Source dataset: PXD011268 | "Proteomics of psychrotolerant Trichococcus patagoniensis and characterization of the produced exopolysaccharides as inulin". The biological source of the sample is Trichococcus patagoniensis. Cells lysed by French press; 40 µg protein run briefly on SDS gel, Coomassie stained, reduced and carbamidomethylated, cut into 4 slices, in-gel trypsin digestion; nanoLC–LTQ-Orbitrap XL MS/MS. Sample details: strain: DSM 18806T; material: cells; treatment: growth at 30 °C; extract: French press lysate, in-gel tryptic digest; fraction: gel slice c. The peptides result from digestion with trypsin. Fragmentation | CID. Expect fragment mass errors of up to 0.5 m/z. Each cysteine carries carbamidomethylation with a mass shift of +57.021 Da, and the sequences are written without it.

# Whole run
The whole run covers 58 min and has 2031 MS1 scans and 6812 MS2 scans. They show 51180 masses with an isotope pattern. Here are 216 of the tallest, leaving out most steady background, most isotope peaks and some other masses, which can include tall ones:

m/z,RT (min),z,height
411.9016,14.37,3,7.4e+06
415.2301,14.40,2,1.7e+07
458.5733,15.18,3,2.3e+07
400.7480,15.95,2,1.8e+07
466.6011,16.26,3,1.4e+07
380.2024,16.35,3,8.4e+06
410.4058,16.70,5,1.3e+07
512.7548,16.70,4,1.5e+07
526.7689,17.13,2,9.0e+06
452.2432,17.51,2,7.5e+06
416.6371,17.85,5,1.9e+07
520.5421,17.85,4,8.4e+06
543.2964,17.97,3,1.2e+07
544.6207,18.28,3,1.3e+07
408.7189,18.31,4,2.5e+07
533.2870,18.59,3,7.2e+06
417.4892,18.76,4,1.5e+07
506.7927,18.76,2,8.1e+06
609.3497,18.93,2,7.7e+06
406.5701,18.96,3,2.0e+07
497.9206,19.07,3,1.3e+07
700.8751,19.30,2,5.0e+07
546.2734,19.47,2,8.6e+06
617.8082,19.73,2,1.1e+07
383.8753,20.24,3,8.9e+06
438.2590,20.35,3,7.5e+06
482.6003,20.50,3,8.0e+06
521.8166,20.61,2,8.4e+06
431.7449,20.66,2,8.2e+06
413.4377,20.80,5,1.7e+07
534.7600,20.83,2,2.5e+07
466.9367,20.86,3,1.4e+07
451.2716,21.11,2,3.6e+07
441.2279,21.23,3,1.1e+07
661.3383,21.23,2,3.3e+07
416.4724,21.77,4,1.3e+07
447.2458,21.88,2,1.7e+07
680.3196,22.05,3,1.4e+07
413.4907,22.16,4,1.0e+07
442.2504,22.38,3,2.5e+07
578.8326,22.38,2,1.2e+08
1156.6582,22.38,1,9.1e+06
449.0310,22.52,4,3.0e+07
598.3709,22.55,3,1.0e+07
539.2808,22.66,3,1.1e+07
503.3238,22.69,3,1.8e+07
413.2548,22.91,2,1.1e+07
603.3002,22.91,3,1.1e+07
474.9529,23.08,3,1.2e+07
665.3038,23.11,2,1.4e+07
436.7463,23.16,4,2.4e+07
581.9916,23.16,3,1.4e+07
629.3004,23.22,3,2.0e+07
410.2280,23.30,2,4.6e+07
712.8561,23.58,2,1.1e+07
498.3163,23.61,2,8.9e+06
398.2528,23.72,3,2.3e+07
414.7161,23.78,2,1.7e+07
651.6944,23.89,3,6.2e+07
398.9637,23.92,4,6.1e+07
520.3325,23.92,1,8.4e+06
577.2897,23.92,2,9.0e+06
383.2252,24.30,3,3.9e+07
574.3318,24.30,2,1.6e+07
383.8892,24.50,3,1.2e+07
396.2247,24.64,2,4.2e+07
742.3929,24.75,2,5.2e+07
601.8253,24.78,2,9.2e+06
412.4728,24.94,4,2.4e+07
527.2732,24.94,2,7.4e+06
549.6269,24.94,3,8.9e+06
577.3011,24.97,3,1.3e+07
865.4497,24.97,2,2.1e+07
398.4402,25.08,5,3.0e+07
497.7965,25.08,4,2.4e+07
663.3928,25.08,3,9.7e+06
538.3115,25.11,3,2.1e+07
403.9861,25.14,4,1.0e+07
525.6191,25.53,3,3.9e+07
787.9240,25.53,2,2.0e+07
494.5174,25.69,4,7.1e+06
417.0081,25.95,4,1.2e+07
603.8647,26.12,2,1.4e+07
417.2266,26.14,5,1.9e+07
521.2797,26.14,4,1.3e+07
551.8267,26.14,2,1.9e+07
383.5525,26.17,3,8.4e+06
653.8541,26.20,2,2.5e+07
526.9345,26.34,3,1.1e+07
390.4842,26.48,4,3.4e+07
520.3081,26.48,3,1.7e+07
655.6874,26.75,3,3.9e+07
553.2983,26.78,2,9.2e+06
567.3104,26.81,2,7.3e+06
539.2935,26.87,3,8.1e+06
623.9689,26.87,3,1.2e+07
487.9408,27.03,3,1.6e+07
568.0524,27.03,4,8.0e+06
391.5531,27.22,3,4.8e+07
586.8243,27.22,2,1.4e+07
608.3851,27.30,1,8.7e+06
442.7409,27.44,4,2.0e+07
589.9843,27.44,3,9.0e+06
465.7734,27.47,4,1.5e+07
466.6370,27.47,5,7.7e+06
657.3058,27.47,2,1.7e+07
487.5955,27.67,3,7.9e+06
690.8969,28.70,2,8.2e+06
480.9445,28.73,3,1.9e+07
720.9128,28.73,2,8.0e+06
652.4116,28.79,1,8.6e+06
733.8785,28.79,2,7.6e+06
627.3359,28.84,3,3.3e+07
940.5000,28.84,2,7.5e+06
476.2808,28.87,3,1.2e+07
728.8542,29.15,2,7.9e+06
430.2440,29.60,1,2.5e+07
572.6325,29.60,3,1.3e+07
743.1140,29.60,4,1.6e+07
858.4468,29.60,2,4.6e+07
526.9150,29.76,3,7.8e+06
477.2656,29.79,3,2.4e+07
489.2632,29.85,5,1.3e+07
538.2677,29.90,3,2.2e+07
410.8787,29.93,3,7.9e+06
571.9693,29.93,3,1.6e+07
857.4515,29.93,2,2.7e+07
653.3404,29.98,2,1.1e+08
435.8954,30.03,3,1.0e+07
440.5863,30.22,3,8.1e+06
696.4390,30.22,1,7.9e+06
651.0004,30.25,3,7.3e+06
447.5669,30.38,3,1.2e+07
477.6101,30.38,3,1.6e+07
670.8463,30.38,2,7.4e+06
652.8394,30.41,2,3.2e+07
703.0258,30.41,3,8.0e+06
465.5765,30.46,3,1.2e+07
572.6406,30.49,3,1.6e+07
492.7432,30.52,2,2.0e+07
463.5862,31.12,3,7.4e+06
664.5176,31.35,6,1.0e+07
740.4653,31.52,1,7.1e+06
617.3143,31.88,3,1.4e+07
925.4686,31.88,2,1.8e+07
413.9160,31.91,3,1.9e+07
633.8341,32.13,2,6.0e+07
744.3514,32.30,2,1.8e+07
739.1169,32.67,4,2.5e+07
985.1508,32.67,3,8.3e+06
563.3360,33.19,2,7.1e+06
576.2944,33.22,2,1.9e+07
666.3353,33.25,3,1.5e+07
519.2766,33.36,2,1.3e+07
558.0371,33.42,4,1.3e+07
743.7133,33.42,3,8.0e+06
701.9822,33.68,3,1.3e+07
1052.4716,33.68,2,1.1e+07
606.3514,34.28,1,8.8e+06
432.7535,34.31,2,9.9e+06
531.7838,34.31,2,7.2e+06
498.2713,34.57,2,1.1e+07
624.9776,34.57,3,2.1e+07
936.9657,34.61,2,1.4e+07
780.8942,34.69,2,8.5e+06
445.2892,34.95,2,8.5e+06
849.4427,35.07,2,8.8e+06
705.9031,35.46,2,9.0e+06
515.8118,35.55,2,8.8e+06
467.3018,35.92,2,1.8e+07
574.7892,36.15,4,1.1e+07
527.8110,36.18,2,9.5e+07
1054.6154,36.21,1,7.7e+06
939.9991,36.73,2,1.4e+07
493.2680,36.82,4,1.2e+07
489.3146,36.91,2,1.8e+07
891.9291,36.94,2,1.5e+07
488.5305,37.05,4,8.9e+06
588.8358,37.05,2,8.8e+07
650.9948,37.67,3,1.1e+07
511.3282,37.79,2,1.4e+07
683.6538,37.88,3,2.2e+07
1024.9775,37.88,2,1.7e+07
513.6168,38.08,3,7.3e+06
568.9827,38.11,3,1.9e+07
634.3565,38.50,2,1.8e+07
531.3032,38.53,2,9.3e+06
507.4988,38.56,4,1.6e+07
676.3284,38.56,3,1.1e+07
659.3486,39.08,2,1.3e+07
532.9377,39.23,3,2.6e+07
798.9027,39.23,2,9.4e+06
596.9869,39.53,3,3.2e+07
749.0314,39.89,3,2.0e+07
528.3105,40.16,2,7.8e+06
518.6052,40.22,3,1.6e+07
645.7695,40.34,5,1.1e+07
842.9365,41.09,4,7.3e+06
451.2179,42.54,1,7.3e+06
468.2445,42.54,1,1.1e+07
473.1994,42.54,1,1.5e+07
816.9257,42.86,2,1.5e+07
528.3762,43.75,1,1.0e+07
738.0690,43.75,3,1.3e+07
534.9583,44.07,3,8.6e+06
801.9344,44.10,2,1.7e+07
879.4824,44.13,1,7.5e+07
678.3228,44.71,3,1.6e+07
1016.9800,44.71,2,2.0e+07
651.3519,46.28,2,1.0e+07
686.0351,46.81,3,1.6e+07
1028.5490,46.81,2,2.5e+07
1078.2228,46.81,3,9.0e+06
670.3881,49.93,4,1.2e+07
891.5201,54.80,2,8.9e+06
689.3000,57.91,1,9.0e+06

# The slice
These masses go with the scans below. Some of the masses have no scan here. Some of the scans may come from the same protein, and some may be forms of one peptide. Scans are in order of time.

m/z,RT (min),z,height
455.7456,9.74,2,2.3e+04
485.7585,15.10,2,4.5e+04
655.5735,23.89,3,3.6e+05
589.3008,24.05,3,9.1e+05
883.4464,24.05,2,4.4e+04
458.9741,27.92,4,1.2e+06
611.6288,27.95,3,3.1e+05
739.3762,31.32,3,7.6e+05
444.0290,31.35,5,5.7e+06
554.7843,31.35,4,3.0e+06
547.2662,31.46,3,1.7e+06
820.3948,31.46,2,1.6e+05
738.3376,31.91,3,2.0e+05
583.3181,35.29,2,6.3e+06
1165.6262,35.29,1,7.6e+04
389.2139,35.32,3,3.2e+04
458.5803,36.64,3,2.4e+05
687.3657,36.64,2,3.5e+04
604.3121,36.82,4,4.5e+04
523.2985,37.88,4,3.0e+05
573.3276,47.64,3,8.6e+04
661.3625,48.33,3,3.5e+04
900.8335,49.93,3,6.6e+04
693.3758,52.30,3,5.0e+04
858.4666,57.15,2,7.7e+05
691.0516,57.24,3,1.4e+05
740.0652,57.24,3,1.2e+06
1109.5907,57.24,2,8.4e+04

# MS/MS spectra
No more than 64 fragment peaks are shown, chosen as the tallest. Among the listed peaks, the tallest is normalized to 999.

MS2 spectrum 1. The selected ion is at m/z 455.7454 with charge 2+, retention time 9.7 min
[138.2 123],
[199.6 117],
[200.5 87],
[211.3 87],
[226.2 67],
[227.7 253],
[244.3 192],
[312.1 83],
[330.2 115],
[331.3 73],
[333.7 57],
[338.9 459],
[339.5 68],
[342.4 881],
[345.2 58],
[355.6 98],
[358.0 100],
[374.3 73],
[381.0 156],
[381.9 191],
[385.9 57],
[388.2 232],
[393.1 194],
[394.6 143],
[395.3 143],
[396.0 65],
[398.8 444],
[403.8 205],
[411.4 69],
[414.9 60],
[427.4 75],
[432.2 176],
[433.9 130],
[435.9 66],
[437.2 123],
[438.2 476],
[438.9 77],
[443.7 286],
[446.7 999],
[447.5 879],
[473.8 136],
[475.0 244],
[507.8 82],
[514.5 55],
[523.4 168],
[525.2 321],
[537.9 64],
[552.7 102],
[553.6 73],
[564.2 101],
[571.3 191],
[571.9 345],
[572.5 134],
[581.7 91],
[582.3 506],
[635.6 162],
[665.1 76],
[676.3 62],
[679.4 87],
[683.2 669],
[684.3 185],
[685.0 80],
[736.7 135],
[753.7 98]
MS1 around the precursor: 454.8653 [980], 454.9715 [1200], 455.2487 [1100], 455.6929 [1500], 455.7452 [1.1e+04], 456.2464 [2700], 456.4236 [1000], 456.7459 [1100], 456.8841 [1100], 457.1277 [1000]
Putative peptide: NLTGHGVGR
ID confidence: secure
From: Methionine aminopeptidase (map, A0A2T5IC76)
Ions assigned: y(4) (388.2) | y(5) (525.2) | y(6) (582.3) | y(7) (683.2) | y(7)²⁺ (342.4) | y(8)²⁺ (398.8) | b(5) (523.4) | b(7) (679.4) | b(3)-NH3 (312.1) | parent-H2O²⁺ (446.7) | y(7) 13C (684.3)

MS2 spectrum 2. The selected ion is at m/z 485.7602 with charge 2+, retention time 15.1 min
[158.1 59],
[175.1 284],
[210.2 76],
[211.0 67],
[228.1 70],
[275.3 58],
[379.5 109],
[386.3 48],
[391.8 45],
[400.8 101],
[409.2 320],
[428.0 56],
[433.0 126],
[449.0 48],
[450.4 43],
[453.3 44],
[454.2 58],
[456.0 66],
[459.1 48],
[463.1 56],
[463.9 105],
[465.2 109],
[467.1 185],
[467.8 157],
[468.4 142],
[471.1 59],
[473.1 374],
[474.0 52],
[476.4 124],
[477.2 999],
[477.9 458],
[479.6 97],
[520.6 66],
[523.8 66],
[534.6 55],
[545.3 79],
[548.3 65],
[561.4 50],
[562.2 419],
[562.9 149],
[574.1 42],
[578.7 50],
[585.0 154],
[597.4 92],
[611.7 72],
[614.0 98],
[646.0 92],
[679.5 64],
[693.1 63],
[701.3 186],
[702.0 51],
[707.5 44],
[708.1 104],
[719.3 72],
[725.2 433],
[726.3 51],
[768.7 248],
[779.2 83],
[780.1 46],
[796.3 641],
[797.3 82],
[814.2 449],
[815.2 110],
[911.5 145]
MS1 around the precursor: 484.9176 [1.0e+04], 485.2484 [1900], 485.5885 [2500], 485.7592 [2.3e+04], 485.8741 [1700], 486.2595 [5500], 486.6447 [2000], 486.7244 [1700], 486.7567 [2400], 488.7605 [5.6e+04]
Putative peptide: RLYEYAR
ID confidence: secure
From: tRNA pseudouridine synthase B (truB, A0A2T5ILR4)
Ions assigned: y(1) (175.1) | y(3) (409.2) | y(5) (701.3) | y(6) (814.2) | b(3) (433.0) | b(4) (562.2) | b(5) (725.2) | b(6) (796.3) | y(2)-H2O (228.1) | b(4)-NH3 (545.3) | b(5)-NH3 (708.1) | b(6)-NH3 (779.2) | b(5) 13C (726.3) | b(6)-NH3 13C (780.1) | b(6) 13C (797.3) | y(6) 13C (815.2)

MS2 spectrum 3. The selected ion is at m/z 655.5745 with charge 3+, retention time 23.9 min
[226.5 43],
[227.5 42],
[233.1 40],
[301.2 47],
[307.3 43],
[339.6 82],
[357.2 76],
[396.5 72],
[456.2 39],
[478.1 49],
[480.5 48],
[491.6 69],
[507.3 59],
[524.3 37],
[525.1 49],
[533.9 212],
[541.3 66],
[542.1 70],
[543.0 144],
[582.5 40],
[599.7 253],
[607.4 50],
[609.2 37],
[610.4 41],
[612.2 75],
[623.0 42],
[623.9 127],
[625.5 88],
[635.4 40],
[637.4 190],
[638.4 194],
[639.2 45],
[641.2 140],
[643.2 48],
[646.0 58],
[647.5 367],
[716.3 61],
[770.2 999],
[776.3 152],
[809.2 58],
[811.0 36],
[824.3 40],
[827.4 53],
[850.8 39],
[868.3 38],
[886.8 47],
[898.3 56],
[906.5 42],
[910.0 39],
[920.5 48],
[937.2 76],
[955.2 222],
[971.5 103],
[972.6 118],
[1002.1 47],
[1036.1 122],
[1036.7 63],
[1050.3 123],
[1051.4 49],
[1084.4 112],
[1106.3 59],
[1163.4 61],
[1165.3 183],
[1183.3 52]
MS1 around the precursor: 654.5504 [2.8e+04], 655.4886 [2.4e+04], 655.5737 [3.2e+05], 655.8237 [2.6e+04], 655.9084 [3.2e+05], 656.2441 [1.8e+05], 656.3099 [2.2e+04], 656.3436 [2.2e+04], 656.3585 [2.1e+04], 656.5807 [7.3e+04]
Putative peptide: unknown

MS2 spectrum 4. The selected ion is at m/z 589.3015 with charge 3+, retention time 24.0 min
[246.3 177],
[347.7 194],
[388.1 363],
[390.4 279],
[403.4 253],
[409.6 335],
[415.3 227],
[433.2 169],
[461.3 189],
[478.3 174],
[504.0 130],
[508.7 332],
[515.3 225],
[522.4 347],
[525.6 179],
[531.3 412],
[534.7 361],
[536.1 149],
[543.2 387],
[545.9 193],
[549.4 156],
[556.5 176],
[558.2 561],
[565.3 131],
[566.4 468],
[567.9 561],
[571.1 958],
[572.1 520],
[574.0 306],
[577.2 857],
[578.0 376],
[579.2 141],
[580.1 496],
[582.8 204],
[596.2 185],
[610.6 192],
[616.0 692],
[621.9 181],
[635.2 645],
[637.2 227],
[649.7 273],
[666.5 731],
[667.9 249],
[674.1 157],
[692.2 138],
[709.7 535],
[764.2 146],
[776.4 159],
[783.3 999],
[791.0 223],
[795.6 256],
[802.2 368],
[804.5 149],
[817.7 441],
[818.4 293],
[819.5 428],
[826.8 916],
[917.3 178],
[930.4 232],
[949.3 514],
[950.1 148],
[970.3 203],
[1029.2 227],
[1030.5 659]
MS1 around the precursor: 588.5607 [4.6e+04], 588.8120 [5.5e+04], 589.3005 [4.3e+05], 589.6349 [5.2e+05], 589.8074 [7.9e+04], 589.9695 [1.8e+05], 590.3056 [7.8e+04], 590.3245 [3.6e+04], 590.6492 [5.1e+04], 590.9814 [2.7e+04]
Putative peptide: ISFSTGDKLPM(ox)NAAAAR
ID confidence: secure
From: Phosphoesterase RecJ-like protein (C8U37_1331, A0A2T5I800)
Ions assigned: y(4) (388.1) | y(9) (930.4) | y(12)²⁺ (616.0) | y(13)²⁺ (666.5) | y(14)²⁺ (709.7) | y(15)²⁺ (783.3) | y(16)²⁺ (826.8) | b(5) (536.1) | b(9) (949.3) | y(8)²⁺ or b(8)-H2O²⁺ (409.6)

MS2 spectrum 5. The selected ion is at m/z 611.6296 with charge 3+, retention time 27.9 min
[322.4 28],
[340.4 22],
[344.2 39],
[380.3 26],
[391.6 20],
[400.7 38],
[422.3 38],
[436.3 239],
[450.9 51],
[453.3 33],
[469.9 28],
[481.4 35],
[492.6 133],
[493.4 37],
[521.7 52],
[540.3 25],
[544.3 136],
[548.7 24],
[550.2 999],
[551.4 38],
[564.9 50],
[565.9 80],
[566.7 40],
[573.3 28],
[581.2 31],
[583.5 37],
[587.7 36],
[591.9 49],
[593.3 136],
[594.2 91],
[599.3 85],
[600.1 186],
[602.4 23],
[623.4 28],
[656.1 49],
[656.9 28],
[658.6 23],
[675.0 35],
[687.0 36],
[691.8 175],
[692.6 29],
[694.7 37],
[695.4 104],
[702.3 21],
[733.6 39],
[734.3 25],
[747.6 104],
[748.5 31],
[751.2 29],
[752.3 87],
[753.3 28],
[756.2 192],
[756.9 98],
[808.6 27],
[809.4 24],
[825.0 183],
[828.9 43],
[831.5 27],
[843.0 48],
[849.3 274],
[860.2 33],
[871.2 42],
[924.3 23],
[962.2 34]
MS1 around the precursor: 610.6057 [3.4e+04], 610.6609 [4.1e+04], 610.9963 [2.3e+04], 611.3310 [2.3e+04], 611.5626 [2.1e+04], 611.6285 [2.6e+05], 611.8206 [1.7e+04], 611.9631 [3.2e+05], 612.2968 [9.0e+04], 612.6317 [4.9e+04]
Putative peptide: AIHEAPDHIFNYYSR
ID confidence: secure
From: Methionine aminopeptidase (map, A0A2T5IC76)
Ions assigned: y(6) (849.3) | y(7) (962.2) | y(8)²⁺ (550.2) | y(11)²⁺ (691.8) | y(12)²⁺ (756.2) | y(13)²⁺ (825.0) | b(4) (450.9) | b(7) (734.3) | b(8) (871.2) | b(8)²⁺ (436.3) | b(9)²⁺ (492.6)

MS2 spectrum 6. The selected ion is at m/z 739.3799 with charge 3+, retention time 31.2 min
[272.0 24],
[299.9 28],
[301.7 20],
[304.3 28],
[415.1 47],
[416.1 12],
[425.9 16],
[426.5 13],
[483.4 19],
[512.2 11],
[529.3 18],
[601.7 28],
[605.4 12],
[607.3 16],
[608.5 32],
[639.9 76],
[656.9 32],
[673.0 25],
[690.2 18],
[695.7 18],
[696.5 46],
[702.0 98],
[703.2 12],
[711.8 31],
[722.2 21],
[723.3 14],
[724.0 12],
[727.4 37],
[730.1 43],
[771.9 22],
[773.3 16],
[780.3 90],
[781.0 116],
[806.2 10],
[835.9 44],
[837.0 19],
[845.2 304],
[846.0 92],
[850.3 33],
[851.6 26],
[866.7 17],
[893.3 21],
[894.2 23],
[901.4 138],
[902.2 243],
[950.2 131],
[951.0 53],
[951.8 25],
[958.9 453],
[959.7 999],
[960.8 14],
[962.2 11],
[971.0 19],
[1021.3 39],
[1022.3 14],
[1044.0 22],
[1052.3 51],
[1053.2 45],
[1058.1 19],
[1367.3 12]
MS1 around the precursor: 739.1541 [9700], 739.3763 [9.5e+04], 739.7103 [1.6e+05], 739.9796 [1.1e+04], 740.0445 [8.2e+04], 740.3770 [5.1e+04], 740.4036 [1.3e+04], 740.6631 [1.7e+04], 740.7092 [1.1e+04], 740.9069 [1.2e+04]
Putative peptide: LWDIETNEHLDKDIYRR
ID confidence: secure
From: Phosphoribosylaminoimidazole-succinocarboxamide synthase (purC, A0A2T5IIL1)
Ions assigned: y(4)²⁺ (304.3) | y(5) (722.2) | y(6) (850.3) | y(9)²⁺ (608.5) | y(10)²⁺ (673.0) | y(12)²⁺ (780.3) | y(13)²⁺ (845.2) | y(14)²⁺ (901.4) | y(15)²⁺ (958.9) | y(16)³⁺ (702.0) | b(2) (299.9) | b(3) (415.1) | b(16)²⁺ (1021.3) | y(13)-H2O²⁺ (835.9) | a(2) (272.0) | y(15)-H2O²⁺ or y(15)-NH3²⁺ (950.2) | b(3) 13C (416.1)

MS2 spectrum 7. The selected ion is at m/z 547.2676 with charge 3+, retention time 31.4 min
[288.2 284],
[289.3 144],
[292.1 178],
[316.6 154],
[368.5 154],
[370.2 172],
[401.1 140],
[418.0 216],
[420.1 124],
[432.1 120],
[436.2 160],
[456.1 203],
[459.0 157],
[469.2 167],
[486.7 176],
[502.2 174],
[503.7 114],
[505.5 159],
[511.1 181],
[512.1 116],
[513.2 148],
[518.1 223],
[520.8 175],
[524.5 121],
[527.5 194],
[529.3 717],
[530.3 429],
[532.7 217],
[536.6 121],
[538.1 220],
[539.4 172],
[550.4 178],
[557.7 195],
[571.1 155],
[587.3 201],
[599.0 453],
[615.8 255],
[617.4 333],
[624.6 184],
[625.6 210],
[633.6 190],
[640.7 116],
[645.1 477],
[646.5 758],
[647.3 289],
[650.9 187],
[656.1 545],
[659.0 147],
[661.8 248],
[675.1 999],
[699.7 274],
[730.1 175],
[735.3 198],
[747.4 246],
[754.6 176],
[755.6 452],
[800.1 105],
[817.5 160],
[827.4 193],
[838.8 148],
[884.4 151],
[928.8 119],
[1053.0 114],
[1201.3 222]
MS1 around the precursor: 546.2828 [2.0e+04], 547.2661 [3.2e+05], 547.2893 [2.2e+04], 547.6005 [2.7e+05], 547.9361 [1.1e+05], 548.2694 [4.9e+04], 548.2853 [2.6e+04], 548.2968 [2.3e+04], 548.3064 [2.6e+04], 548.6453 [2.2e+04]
Putative peptide: MCDVAKEAFEAGLAK
ID confidence: secure
From: Methionine aminopeptidase (map, A0A2T5IC76)
Ions assigned: y(7) (735.3) | y(7)²⁺ (368.5) | y(12)²⁺ (617.4) | y(13)²⁺ (675.1) | b(2) (292.1) | b(7)²⁺ (418.0) | b(14)²⁺ (747.4) | y(4)-H2O (370.2) | b(12)-H2O²⁺ (646.5)

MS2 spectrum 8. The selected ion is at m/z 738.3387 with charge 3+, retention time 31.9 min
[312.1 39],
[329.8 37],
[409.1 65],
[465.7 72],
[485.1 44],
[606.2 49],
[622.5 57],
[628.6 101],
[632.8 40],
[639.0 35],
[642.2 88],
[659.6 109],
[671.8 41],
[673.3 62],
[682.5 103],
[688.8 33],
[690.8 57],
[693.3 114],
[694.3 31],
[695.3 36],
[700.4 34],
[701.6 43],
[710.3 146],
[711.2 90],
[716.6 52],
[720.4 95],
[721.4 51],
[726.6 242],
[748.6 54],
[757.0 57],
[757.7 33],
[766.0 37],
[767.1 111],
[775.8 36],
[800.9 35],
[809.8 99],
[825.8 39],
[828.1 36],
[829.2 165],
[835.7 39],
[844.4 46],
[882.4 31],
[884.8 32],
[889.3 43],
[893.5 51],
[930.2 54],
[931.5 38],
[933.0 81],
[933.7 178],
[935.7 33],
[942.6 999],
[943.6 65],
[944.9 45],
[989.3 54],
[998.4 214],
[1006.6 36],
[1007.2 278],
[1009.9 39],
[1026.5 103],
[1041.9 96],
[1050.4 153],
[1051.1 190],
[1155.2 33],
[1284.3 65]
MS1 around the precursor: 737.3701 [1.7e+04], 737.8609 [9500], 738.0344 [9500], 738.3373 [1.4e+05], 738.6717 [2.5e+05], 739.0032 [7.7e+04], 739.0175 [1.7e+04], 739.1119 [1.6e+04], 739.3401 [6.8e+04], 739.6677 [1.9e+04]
Putative peptide: ISEPVYHAEEQTM(ox)SWSFR
ID confidence: secure
From: tRNA pseudouridine synthase B (truB, A0A2T5ILR4)
Ions assigned: y(5) (682.5) | y(6) (829.2) | y(13)²⁺ (844.4) | y(15)²⁺ (942.6) | y(15)³⁺ (628.6) | y(16)²⁺ (1007.2) | y(17)²⁺ (1050.4) | b(9) (1026.5) | b(11)²⁺ (642.2) | b(12)²⁺ (693.3) | b(14)²⁺ (809.8) | b(3)-H2O (312.1) | y(17)-NH3²⁺ or y(17)-H2O²⁺ (1041.9)

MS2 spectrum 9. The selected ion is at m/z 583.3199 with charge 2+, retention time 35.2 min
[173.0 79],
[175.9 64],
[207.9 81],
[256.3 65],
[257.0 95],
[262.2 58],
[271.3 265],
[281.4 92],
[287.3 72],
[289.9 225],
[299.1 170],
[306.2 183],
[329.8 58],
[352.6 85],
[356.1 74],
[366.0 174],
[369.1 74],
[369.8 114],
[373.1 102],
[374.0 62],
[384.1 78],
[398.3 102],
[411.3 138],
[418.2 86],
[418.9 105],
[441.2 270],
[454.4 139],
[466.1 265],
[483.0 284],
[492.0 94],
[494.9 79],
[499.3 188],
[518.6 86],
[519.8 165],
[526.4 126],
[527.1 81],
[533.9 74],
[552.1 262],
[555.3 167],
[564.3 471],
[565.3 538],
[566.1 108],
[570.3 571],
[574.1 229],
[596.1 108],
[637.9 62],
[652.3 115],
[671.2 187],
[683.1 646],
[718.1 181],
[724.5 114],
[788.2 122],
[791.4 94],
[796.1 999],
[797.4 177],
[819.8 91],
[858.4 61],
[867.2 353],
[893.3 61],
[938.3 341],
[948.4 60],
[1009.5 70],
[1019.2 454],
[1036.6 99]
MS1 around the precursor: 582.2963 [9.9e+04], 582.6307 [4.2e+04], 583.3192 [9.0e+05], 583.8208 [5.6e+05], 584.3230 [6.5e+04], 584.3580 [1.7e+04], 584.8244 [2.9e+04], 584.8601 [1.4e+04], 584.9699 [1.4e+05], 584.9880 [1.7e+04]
Putative peptide: INAALIEM(ox)FK
ID confidence: secure
From: Phosphoribosylaminoimidazole-succinocarboxamide synthase (purC, A0A2T5IIL1)
Ions assigned: y(3) (441.2) | y(4) (570.3) | y(5) (683.1) | y(6) (796.1) | y(7) (867.2) | y(8) (938.3) | b(3) (299.1) | b(4) (369.8) | b(5) (483.0) | b(6) (596.1) | b(9) (1019.2) | y(4)-H2O (552.1) | b(5)-NH3 (466.1) | parent-H2O²⁺ (574.1)

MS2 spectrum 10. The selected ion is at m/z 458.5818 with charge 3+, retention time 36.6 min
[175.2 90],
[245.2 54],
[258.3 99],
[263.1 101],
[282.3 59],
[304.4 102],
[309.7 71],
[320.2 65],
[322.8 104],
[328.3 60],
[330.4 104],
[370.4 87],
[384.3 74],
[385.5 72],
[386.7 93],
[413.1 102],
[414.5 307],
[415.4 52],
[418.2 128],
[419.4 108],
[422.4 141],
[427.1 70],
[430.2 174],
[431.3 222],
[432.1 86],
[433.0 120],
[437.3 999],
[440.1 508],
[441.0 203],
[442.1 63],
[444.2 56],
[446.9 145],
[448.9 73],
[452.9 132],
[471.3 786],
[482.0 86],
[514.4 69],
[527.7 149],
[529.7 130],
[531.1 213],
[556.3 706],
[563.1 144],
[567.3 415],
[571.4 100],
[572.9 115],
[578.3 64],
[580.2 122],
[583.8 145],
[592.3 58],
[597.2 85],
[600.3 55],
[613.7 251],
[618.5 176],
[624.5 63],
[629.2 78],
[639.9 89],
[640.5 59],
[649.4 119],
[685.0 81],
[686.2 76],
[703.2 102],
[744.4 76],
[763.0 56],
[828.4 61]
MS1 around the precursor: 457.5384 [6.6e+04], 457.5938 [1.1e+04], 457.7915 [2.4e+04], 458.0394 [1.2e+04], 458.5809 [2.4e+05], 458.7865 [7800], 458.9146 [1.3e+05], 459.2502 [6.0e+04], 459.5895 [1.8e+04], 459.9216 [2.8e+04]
Putative peptide: M(ox)DGILPLWKER
ID confidence: secure
From: tRNA pseudouridine synthase B (truB, A0A2T5ILR4)
Ions assigned: y(1) (175.2) | y(4) (618.5) | y(4)²⁺ (309.7) | y(6) (828.4) | y(6)²⁺ (414.5) | y(7)²⁺ (471.3) | y(8)²⁺ (527.7) | y(9)²⁺ (556.3) | b(2) (263.1) | b(3) (320.2) | b(4) (433.0) | parent-H2O³⁺ (452.9)

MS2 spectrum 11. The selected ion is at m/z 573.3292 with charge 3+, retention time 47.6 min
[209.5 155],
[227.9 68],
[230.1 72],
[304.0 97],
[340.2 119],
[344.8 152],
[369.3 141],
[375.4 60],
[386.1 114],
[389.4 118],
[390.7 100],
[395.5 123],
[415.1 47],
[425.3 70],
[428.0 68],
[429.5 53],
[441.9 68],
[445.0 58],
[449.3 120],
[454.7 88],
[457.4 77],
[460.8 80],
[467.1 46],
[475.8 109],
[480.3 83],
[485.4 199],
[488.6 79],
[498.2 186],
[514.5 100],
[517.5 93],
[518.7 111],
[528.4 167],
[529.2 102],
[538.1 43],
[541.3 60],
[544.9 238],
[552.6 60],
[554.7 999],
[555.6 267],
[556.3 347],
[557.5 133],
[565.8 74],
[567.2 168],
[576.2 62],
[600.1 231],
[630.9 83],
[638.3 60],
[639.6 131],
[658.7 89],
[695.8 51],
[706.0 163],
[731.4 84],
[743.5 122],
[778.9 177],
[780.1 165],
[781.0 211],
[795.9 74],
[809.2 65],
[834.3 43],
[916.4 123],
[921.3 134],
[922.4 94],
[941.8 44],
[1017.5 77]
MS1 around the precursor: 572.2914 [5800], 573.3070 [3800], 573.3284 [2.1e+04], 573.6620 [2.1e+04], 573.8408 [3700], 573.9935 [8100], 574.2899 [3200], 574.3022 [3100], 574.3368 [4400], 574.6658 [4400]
Putative peptide: QQALKINAALIEMFK
ID confidence: secure
From: Phosphoribosylaminoimidazole-succinocarboxamide synthase (purC, A0A2T5IIL1)
Ions assigned: y(9)²⁺ (518.7) | y(11)²⁺ (639.6) | y(12)²⁺ (695.8) | y(13)²⁺ (731.4) | b(9)-H2O²⁺ (460.8) | b(10)-H2O²⁺ (517.5) | b(12)-H2O²⁺ (638.3) | a(5) (541.3)

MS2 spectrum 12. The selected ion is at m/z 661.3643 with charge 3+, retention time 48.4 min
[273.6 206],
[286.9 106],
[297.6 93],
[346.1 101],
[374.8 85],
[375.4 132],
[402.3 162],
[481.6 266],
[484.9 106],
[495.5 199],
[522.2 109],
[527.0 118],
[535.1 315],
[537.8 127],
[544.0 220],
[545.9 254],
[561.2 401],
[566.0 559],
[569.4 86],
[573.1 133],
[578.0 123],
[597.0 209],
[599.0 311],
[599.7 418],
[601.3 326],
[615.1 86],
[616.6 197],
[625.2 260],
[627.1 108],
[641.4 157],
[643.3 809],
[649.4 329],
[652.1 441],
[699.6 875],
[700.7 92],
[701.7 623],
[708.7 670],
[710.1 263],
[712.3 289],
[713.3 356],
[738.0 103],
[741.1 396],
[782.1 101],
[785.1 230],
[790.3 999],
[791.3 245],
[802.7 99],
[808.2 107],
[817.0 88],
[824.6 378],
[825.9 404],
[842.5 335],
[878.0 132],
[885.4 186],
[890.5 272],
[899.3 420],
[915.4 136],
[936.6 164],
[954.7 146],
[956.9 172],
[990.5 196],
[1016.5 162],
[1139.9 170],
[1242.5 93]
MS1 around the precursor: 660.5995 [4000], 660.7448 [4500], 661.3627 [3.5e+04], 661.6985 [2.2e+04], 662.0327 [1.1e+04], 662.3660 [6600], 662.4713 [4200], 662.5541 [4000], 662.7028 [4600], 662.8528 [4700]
Putative peptide: ALFAYFDKPLDQATLLR
ID confidence: secure
From: Mevalonate kinase (C8U37_10527, A0A2T5IMV6)
Ions assigned: y(6) (701.7) | y(10)²⁺ (578.0) | y(12)²⁺ (708.7) | y(13)²⁺ (790.3) | y(14)²⁺ (825.9) | y(15)²⁺ (899.3) | b(6) (713.3) | b(11)²⁺ (641.4) | b(13)²⁺ (741.1)

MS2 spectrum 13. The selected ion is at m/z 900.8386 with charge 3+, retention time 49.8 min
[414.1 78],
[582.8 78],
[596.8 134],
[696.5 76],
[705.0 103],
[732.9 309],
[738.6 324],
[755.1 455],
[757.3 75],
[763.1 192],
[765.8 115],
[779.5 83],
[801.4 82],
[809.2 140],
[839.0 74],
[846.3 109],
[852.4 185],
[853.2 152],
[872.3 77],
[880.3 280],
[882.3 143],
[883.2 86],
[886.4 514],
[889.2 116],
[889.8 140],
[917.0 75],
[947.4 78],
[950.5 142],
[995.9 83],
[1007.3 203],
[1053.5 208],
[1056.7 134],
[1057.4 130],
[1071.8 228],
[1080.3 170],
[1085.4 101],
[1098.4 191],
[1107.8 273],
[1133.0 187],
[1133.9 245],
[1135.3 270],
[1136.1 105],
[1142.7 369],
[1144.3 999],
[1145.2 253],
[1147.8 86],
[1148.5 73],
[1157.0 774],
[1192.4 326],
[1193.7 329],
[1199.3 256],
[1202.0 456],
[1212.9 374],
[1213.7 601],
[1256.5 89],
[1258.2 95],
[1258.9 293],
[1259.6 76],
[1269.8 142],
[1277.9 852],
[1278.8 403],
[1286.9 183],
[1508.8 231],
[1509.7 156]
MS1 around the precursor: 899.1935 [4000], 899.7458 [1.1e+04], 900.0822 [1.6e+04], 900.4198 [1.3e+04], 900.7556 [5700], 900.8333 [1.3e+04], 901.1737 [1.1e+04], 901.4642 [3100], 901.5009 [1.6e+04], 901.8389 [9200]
Putative peptide: no reliable match

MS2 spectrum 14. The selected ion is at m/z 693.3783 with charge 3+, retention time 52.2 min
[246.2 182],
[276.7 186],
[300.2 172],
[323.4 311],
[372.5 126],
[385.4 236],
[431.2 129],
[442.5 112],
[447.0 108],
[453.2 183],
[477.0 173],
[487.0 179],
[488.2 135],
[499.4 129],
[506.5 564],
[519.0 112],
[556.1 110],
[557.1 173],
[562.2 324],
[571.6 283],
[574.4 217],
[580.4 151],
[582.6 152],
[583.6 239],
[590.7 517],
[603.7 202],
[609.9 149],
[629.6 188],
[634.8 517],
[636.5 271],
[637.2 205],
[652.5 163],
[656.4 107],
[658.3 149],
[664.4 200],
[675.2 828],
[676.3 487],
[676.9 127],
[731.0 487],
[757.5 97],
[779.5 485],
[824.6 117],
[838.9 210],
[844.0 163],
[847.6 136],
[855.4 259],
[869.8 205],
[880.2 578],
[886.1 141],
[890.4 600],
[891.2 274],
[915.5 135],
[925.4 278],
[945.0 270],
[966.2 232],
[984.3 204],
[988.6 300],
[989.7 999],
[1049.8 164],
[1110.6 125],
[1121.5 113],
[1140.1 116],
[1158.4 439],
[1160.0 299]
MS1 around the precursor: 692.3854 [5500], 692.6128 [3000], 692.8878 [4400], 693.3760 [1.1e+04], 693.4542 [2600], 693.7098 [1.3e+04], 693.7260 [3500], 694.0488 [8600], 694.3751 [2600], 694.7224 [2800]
Putative peptide: no reliable match

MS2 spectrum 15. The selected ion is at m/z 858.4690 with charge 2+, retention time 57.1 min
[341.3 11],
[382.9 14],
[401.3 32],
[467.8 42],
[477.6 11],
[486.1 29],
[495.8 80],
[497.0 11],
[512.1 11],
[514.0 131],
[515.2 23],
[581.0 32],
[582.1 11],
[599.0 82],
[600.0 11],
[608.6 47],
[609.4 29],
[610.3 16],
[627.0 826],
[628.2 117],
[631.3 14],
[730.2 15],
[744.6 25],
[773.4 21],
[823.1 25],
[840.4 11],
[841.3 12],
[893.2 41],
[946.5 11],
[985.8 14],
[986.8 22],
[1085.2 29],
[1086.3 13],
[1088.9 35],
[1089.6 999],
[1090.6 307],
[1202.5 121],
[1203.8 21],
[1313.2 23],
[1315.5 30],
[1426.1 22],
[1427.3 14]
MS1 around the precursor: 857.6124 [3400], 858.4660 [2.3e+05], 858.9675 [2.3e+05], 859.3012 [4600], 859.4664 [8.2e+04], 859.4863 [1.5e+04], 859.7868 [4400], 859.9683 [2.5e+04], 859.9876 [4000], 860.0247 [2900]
Putative peptide: DLGDLIPVYVEVLDR
ID confidence: secure
From: Phosphoribosylaminoimidazole-succinocarboxamide synthase (purC, A0A2T5IIL1)
Ions assigned: y(6) (730.2) | y(7) (893.2) | y(9) (1089.6) | y(10) (1202.5) | y(11) (1315.5) | b(5) (514.0) | b(6) (627.0) | b(8) (823.1) | b(10) (1085.2) | b(5)-H2O (495.8) | a(5) (486.1) | a(6) (599.0) | b(5)-H2O 13C (497.0) | b(10) 13C (1086.3) | y(9) 13C (1090.6)

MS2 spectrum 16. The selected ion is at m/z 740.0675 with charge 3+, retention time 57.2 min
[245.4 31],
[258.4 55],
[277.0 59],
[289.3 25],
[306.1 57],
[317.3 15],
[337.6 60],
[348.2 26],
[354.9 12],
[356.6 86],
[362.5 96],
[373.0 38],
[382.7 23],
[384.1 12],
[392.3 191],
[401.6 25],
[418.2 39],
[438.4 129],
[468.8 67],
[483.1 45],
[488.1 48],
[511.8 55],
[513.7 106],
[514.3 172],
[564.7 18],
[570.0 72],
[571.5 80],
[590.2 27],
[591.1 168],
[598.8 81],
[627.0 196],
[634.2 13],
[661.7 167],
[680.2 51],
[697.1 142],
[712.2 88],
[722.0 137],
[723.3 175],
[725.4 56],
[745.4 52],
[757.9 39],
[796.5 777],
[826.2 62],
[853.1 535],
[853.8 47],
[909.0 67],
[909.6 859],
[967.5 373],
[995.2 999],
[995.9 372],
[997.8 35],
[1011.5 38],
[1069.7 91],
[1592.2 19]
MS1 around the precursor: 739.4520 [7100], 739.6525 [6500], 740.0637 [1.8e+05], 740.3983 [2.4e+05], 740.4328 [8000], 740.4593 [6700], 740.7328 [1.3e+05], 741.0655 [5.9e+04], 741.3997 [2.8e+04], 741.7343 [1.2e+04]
Putative peptide: DLGDLIPVYVEVLDRLNKM(ox)
ID confidence: probable
From: Phosphoribosylaminoimidazole-succinocarboxamide synthase (purC, A0A2T5IIL1)
Ions assigned: y(13)²⁺ (796.5) | y(14)²⁺ (853.1) | y(15)²⁺ (909.6) | y(16)²⁺ (967.5) | y(17)²⁺ (995.2) | b(5) (514.3) | b(6) (627.0) | y(2)-NH3 (277.0) | b(11)-H2O²⁺ (598.8)

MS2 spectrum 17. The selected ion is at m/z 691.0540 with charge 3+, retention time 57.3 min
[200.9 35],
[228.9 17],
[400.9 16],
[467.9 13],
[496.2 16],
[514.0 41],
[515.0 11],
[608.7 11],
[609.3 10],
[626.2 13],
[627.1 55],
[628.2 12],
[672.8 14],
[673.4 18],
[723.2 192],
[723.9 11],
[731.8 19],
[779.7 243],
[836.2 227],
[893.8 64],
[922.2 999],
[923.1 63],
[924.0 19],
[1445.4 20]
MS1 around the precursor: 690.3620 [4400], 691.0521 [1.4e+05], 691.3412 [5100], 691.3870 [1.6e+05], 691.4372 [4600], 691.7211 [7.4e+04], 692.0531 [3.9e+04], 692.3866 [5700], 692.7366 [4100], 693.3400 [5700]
Compared with scan 16, this peptide measures about 147.04 Da lighter. Shared peaks include scan 16's b(5). Shifted by that mass, divided by the ion's charge: scan 16's y(13)²⁺ to 723.2 (y(12)²⁺ here), y(14)²⁺ to 779.7 (y(13)²⁺ here), y(15)²⁺ to 836.2 (y(14)²⁺ here), y(16)²⁺ to 893.8 (y(15)²⁺ here).
Putative peptide: DLGDLIPVYVEVLDRLNK
ID confidence: probable
From: Phosphoribosylaminoimidazole-succinocarboxamide synthase (purC, A0A2T5IIL1)
Ions assigned: y(12)²⁺ (723.2) | y(13)²⁺ (779.7) | y(14)²⁺ (836.2) | y(15)²⁺ (893.8) | y(16)²⁺ (922.2) | b(2) (228.9) | b(5) (514.0) | a(2) (200.9) | b(5) 13C (515.0)

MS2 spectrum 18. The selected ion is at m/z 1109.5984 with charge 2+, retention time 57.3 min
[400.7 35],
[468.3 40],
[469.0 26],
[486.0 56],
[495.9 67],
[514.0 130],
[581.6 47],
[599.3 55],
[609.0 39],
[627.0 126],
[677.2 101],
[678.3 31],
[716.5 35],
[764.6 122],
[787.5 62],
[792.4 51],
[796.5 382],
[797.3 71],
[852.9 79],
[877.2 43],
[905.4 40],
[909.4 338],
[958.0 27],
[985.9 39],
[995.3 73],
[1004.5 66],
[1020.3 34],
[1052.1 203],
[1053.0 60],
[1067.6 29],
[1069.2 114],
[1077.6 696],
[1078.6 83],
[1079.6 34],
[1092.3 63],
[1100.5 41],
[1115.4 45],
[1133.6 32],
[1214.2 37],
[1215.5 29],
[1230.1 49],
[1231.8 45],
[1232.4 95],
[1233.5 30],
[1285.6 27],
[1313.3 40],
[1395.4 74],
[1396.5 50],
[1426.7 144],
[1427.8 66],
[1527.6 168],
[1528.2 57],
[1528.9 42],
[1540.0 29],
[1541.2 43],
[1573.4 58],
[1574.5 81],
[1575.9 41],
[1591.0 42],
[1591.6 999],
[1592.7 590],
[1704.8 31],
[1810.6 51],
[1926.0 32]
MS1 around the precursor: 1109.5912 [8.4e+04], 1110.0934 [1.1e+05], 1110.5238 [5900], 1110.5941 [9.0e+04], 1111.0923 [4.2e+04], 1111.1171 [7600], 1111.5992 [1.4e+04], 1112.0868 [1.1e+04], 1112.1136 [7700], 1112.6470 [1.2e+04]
Same neutral mass as scan 16, at another charge and at about the same time. The peaks in common include that scan's b(5), b(6), y(13)²⁺, y(14)²⁺, y(15)²⁺ and y(17)²⁺.
Putative peptide: DLGDLIPVYVEVLDRLNKM(ox)
ID confidence: secure
From: Phosphoribosylaminoimidazole-succinocarboxamide synthase (purC, A0A2T5IIL1)
Ions assigned: y(5) (677.2) | y(6) (792.4) | y(7) (905.4) | y(8) (1004.5) | y(9) (1133.6) | y(10) (1232.4) | y(13) (1591.6) | y(13)²⁺ (796.5) | y(14) (1704.8) | y(14)²⁺ (852.9) | y(15)²⁺ (909.4) | y(17)²⁺ (995.3) | y(18)²⁺ (1052.1) | b(5) (514.0) | b(6) (627.0) | b(12) (1313.3) | b(13) (1426.7) | y(9)-H2O (1115.4) | y(10)-NH3 (1215.5) | y(13)-NH3 (1574.5) | b(6)-H2O (609.0) | a(5) (486.0) | a(6) (599.3) | a(12) (1285.6) | parent-H2O²⁺ (1100.5) | y(5) 13C (678.3) | y(10) 13C (1233.5) | b(13) 13C (1427.8) | y(13) 13C (1592.7)

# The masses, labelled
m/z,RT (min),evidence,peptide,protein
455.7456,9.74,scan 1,NLTGHGVGR,map
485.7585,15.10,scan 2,RLYEYAR,truB
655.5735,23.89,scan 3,no label,-
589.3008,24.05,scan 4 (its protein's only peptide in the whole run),ISFSTGDKLPM(ox)NAAAAR,Phosphoesterase RecJ-like protein (A0A2T5I800) (rests on one peptide)
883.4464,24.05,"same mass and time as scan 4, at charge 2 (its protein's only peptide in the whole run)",ISFSTGDKLPM(ox)NAAAAR,Phosphoesterase RecJ-like protein (A0A2T5I800) (rests on one peptide)
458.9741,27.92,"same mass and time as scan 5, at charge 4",AIHEAPDHIFNYYSR,map
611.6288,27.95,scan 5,AIHEAPDHIFNYYSR,map
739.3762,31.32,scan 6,LWDIETNEHLDKDIYRR,purC
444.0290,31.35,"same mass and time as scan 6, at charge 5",LWDIETNEHLDKDIYRR,purC
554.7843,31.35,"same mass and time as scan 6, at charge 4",LWDIETNEHLDKDIYRR,purC
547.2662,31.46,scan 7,MCDVAKEAFEAGLAK,map
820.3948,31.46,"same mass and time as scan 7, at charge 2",MCDVAKEAFEAGLAK,map
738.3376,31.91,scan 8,ISEPVYHAEEQTM(ox)SWSFR,truB
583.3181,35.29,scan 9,INAALIEM(ox)FK,purC
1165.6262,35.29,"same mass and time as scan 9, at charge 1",INAALIEM(ox)FK,purC
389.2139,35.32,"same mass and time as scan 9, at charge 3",INAALIEM(ox)FK,purC
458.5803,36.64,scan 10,M(ox)DGILPLWKER,truB
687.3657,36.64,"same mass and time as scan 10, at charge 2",M(ox)DGILPLWKER,truB
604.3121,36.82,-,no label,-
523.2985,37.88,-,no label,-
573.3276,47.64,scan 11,QQALKINAALIEMFK,purC
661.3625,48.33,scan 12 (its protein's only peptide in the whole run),ALFAYFDKPLDQATLLR,Mevalonate kinase (A0A2T5IMV6) (rests on one peptide)
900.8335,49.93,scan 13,no label,-
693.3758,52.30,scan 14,no label,-
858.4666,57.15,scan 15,DLGDLIPVYVEVLDR,purC
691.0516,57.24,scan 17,DLGDLIPVYVEVLDRLNK,purC
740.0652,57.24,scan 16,DLGDLIPVYVEVLDRLNKM(ox),purC
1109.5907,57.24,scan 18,DLGDLIPVYVEVLDRLNKM(ox),purC

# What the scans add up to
- Scans 1, 5 and 7: 3 peptides of Methionine aminopeptidase (map, A0A2T5IC76). These scans cover residues 121-135 and 163-186 of its 247 residues.
- Scans 2, 8 and 10: 3 peptides of tRNA pseudouridine synthase B (truB, A0A2T5ILR4). These scans cover residues 1-11, 127-133 and 153-170 of its 303 residues.
- Scans 6, 9, 11, 15, 16, 17 and 18: 6 peptides of Phosphoribosylaminoimidazole-succinocarboxamide synthase (purC, A0A2T5IIL1). These scans cover residues 153-167 and 201-236 of its 236 residues.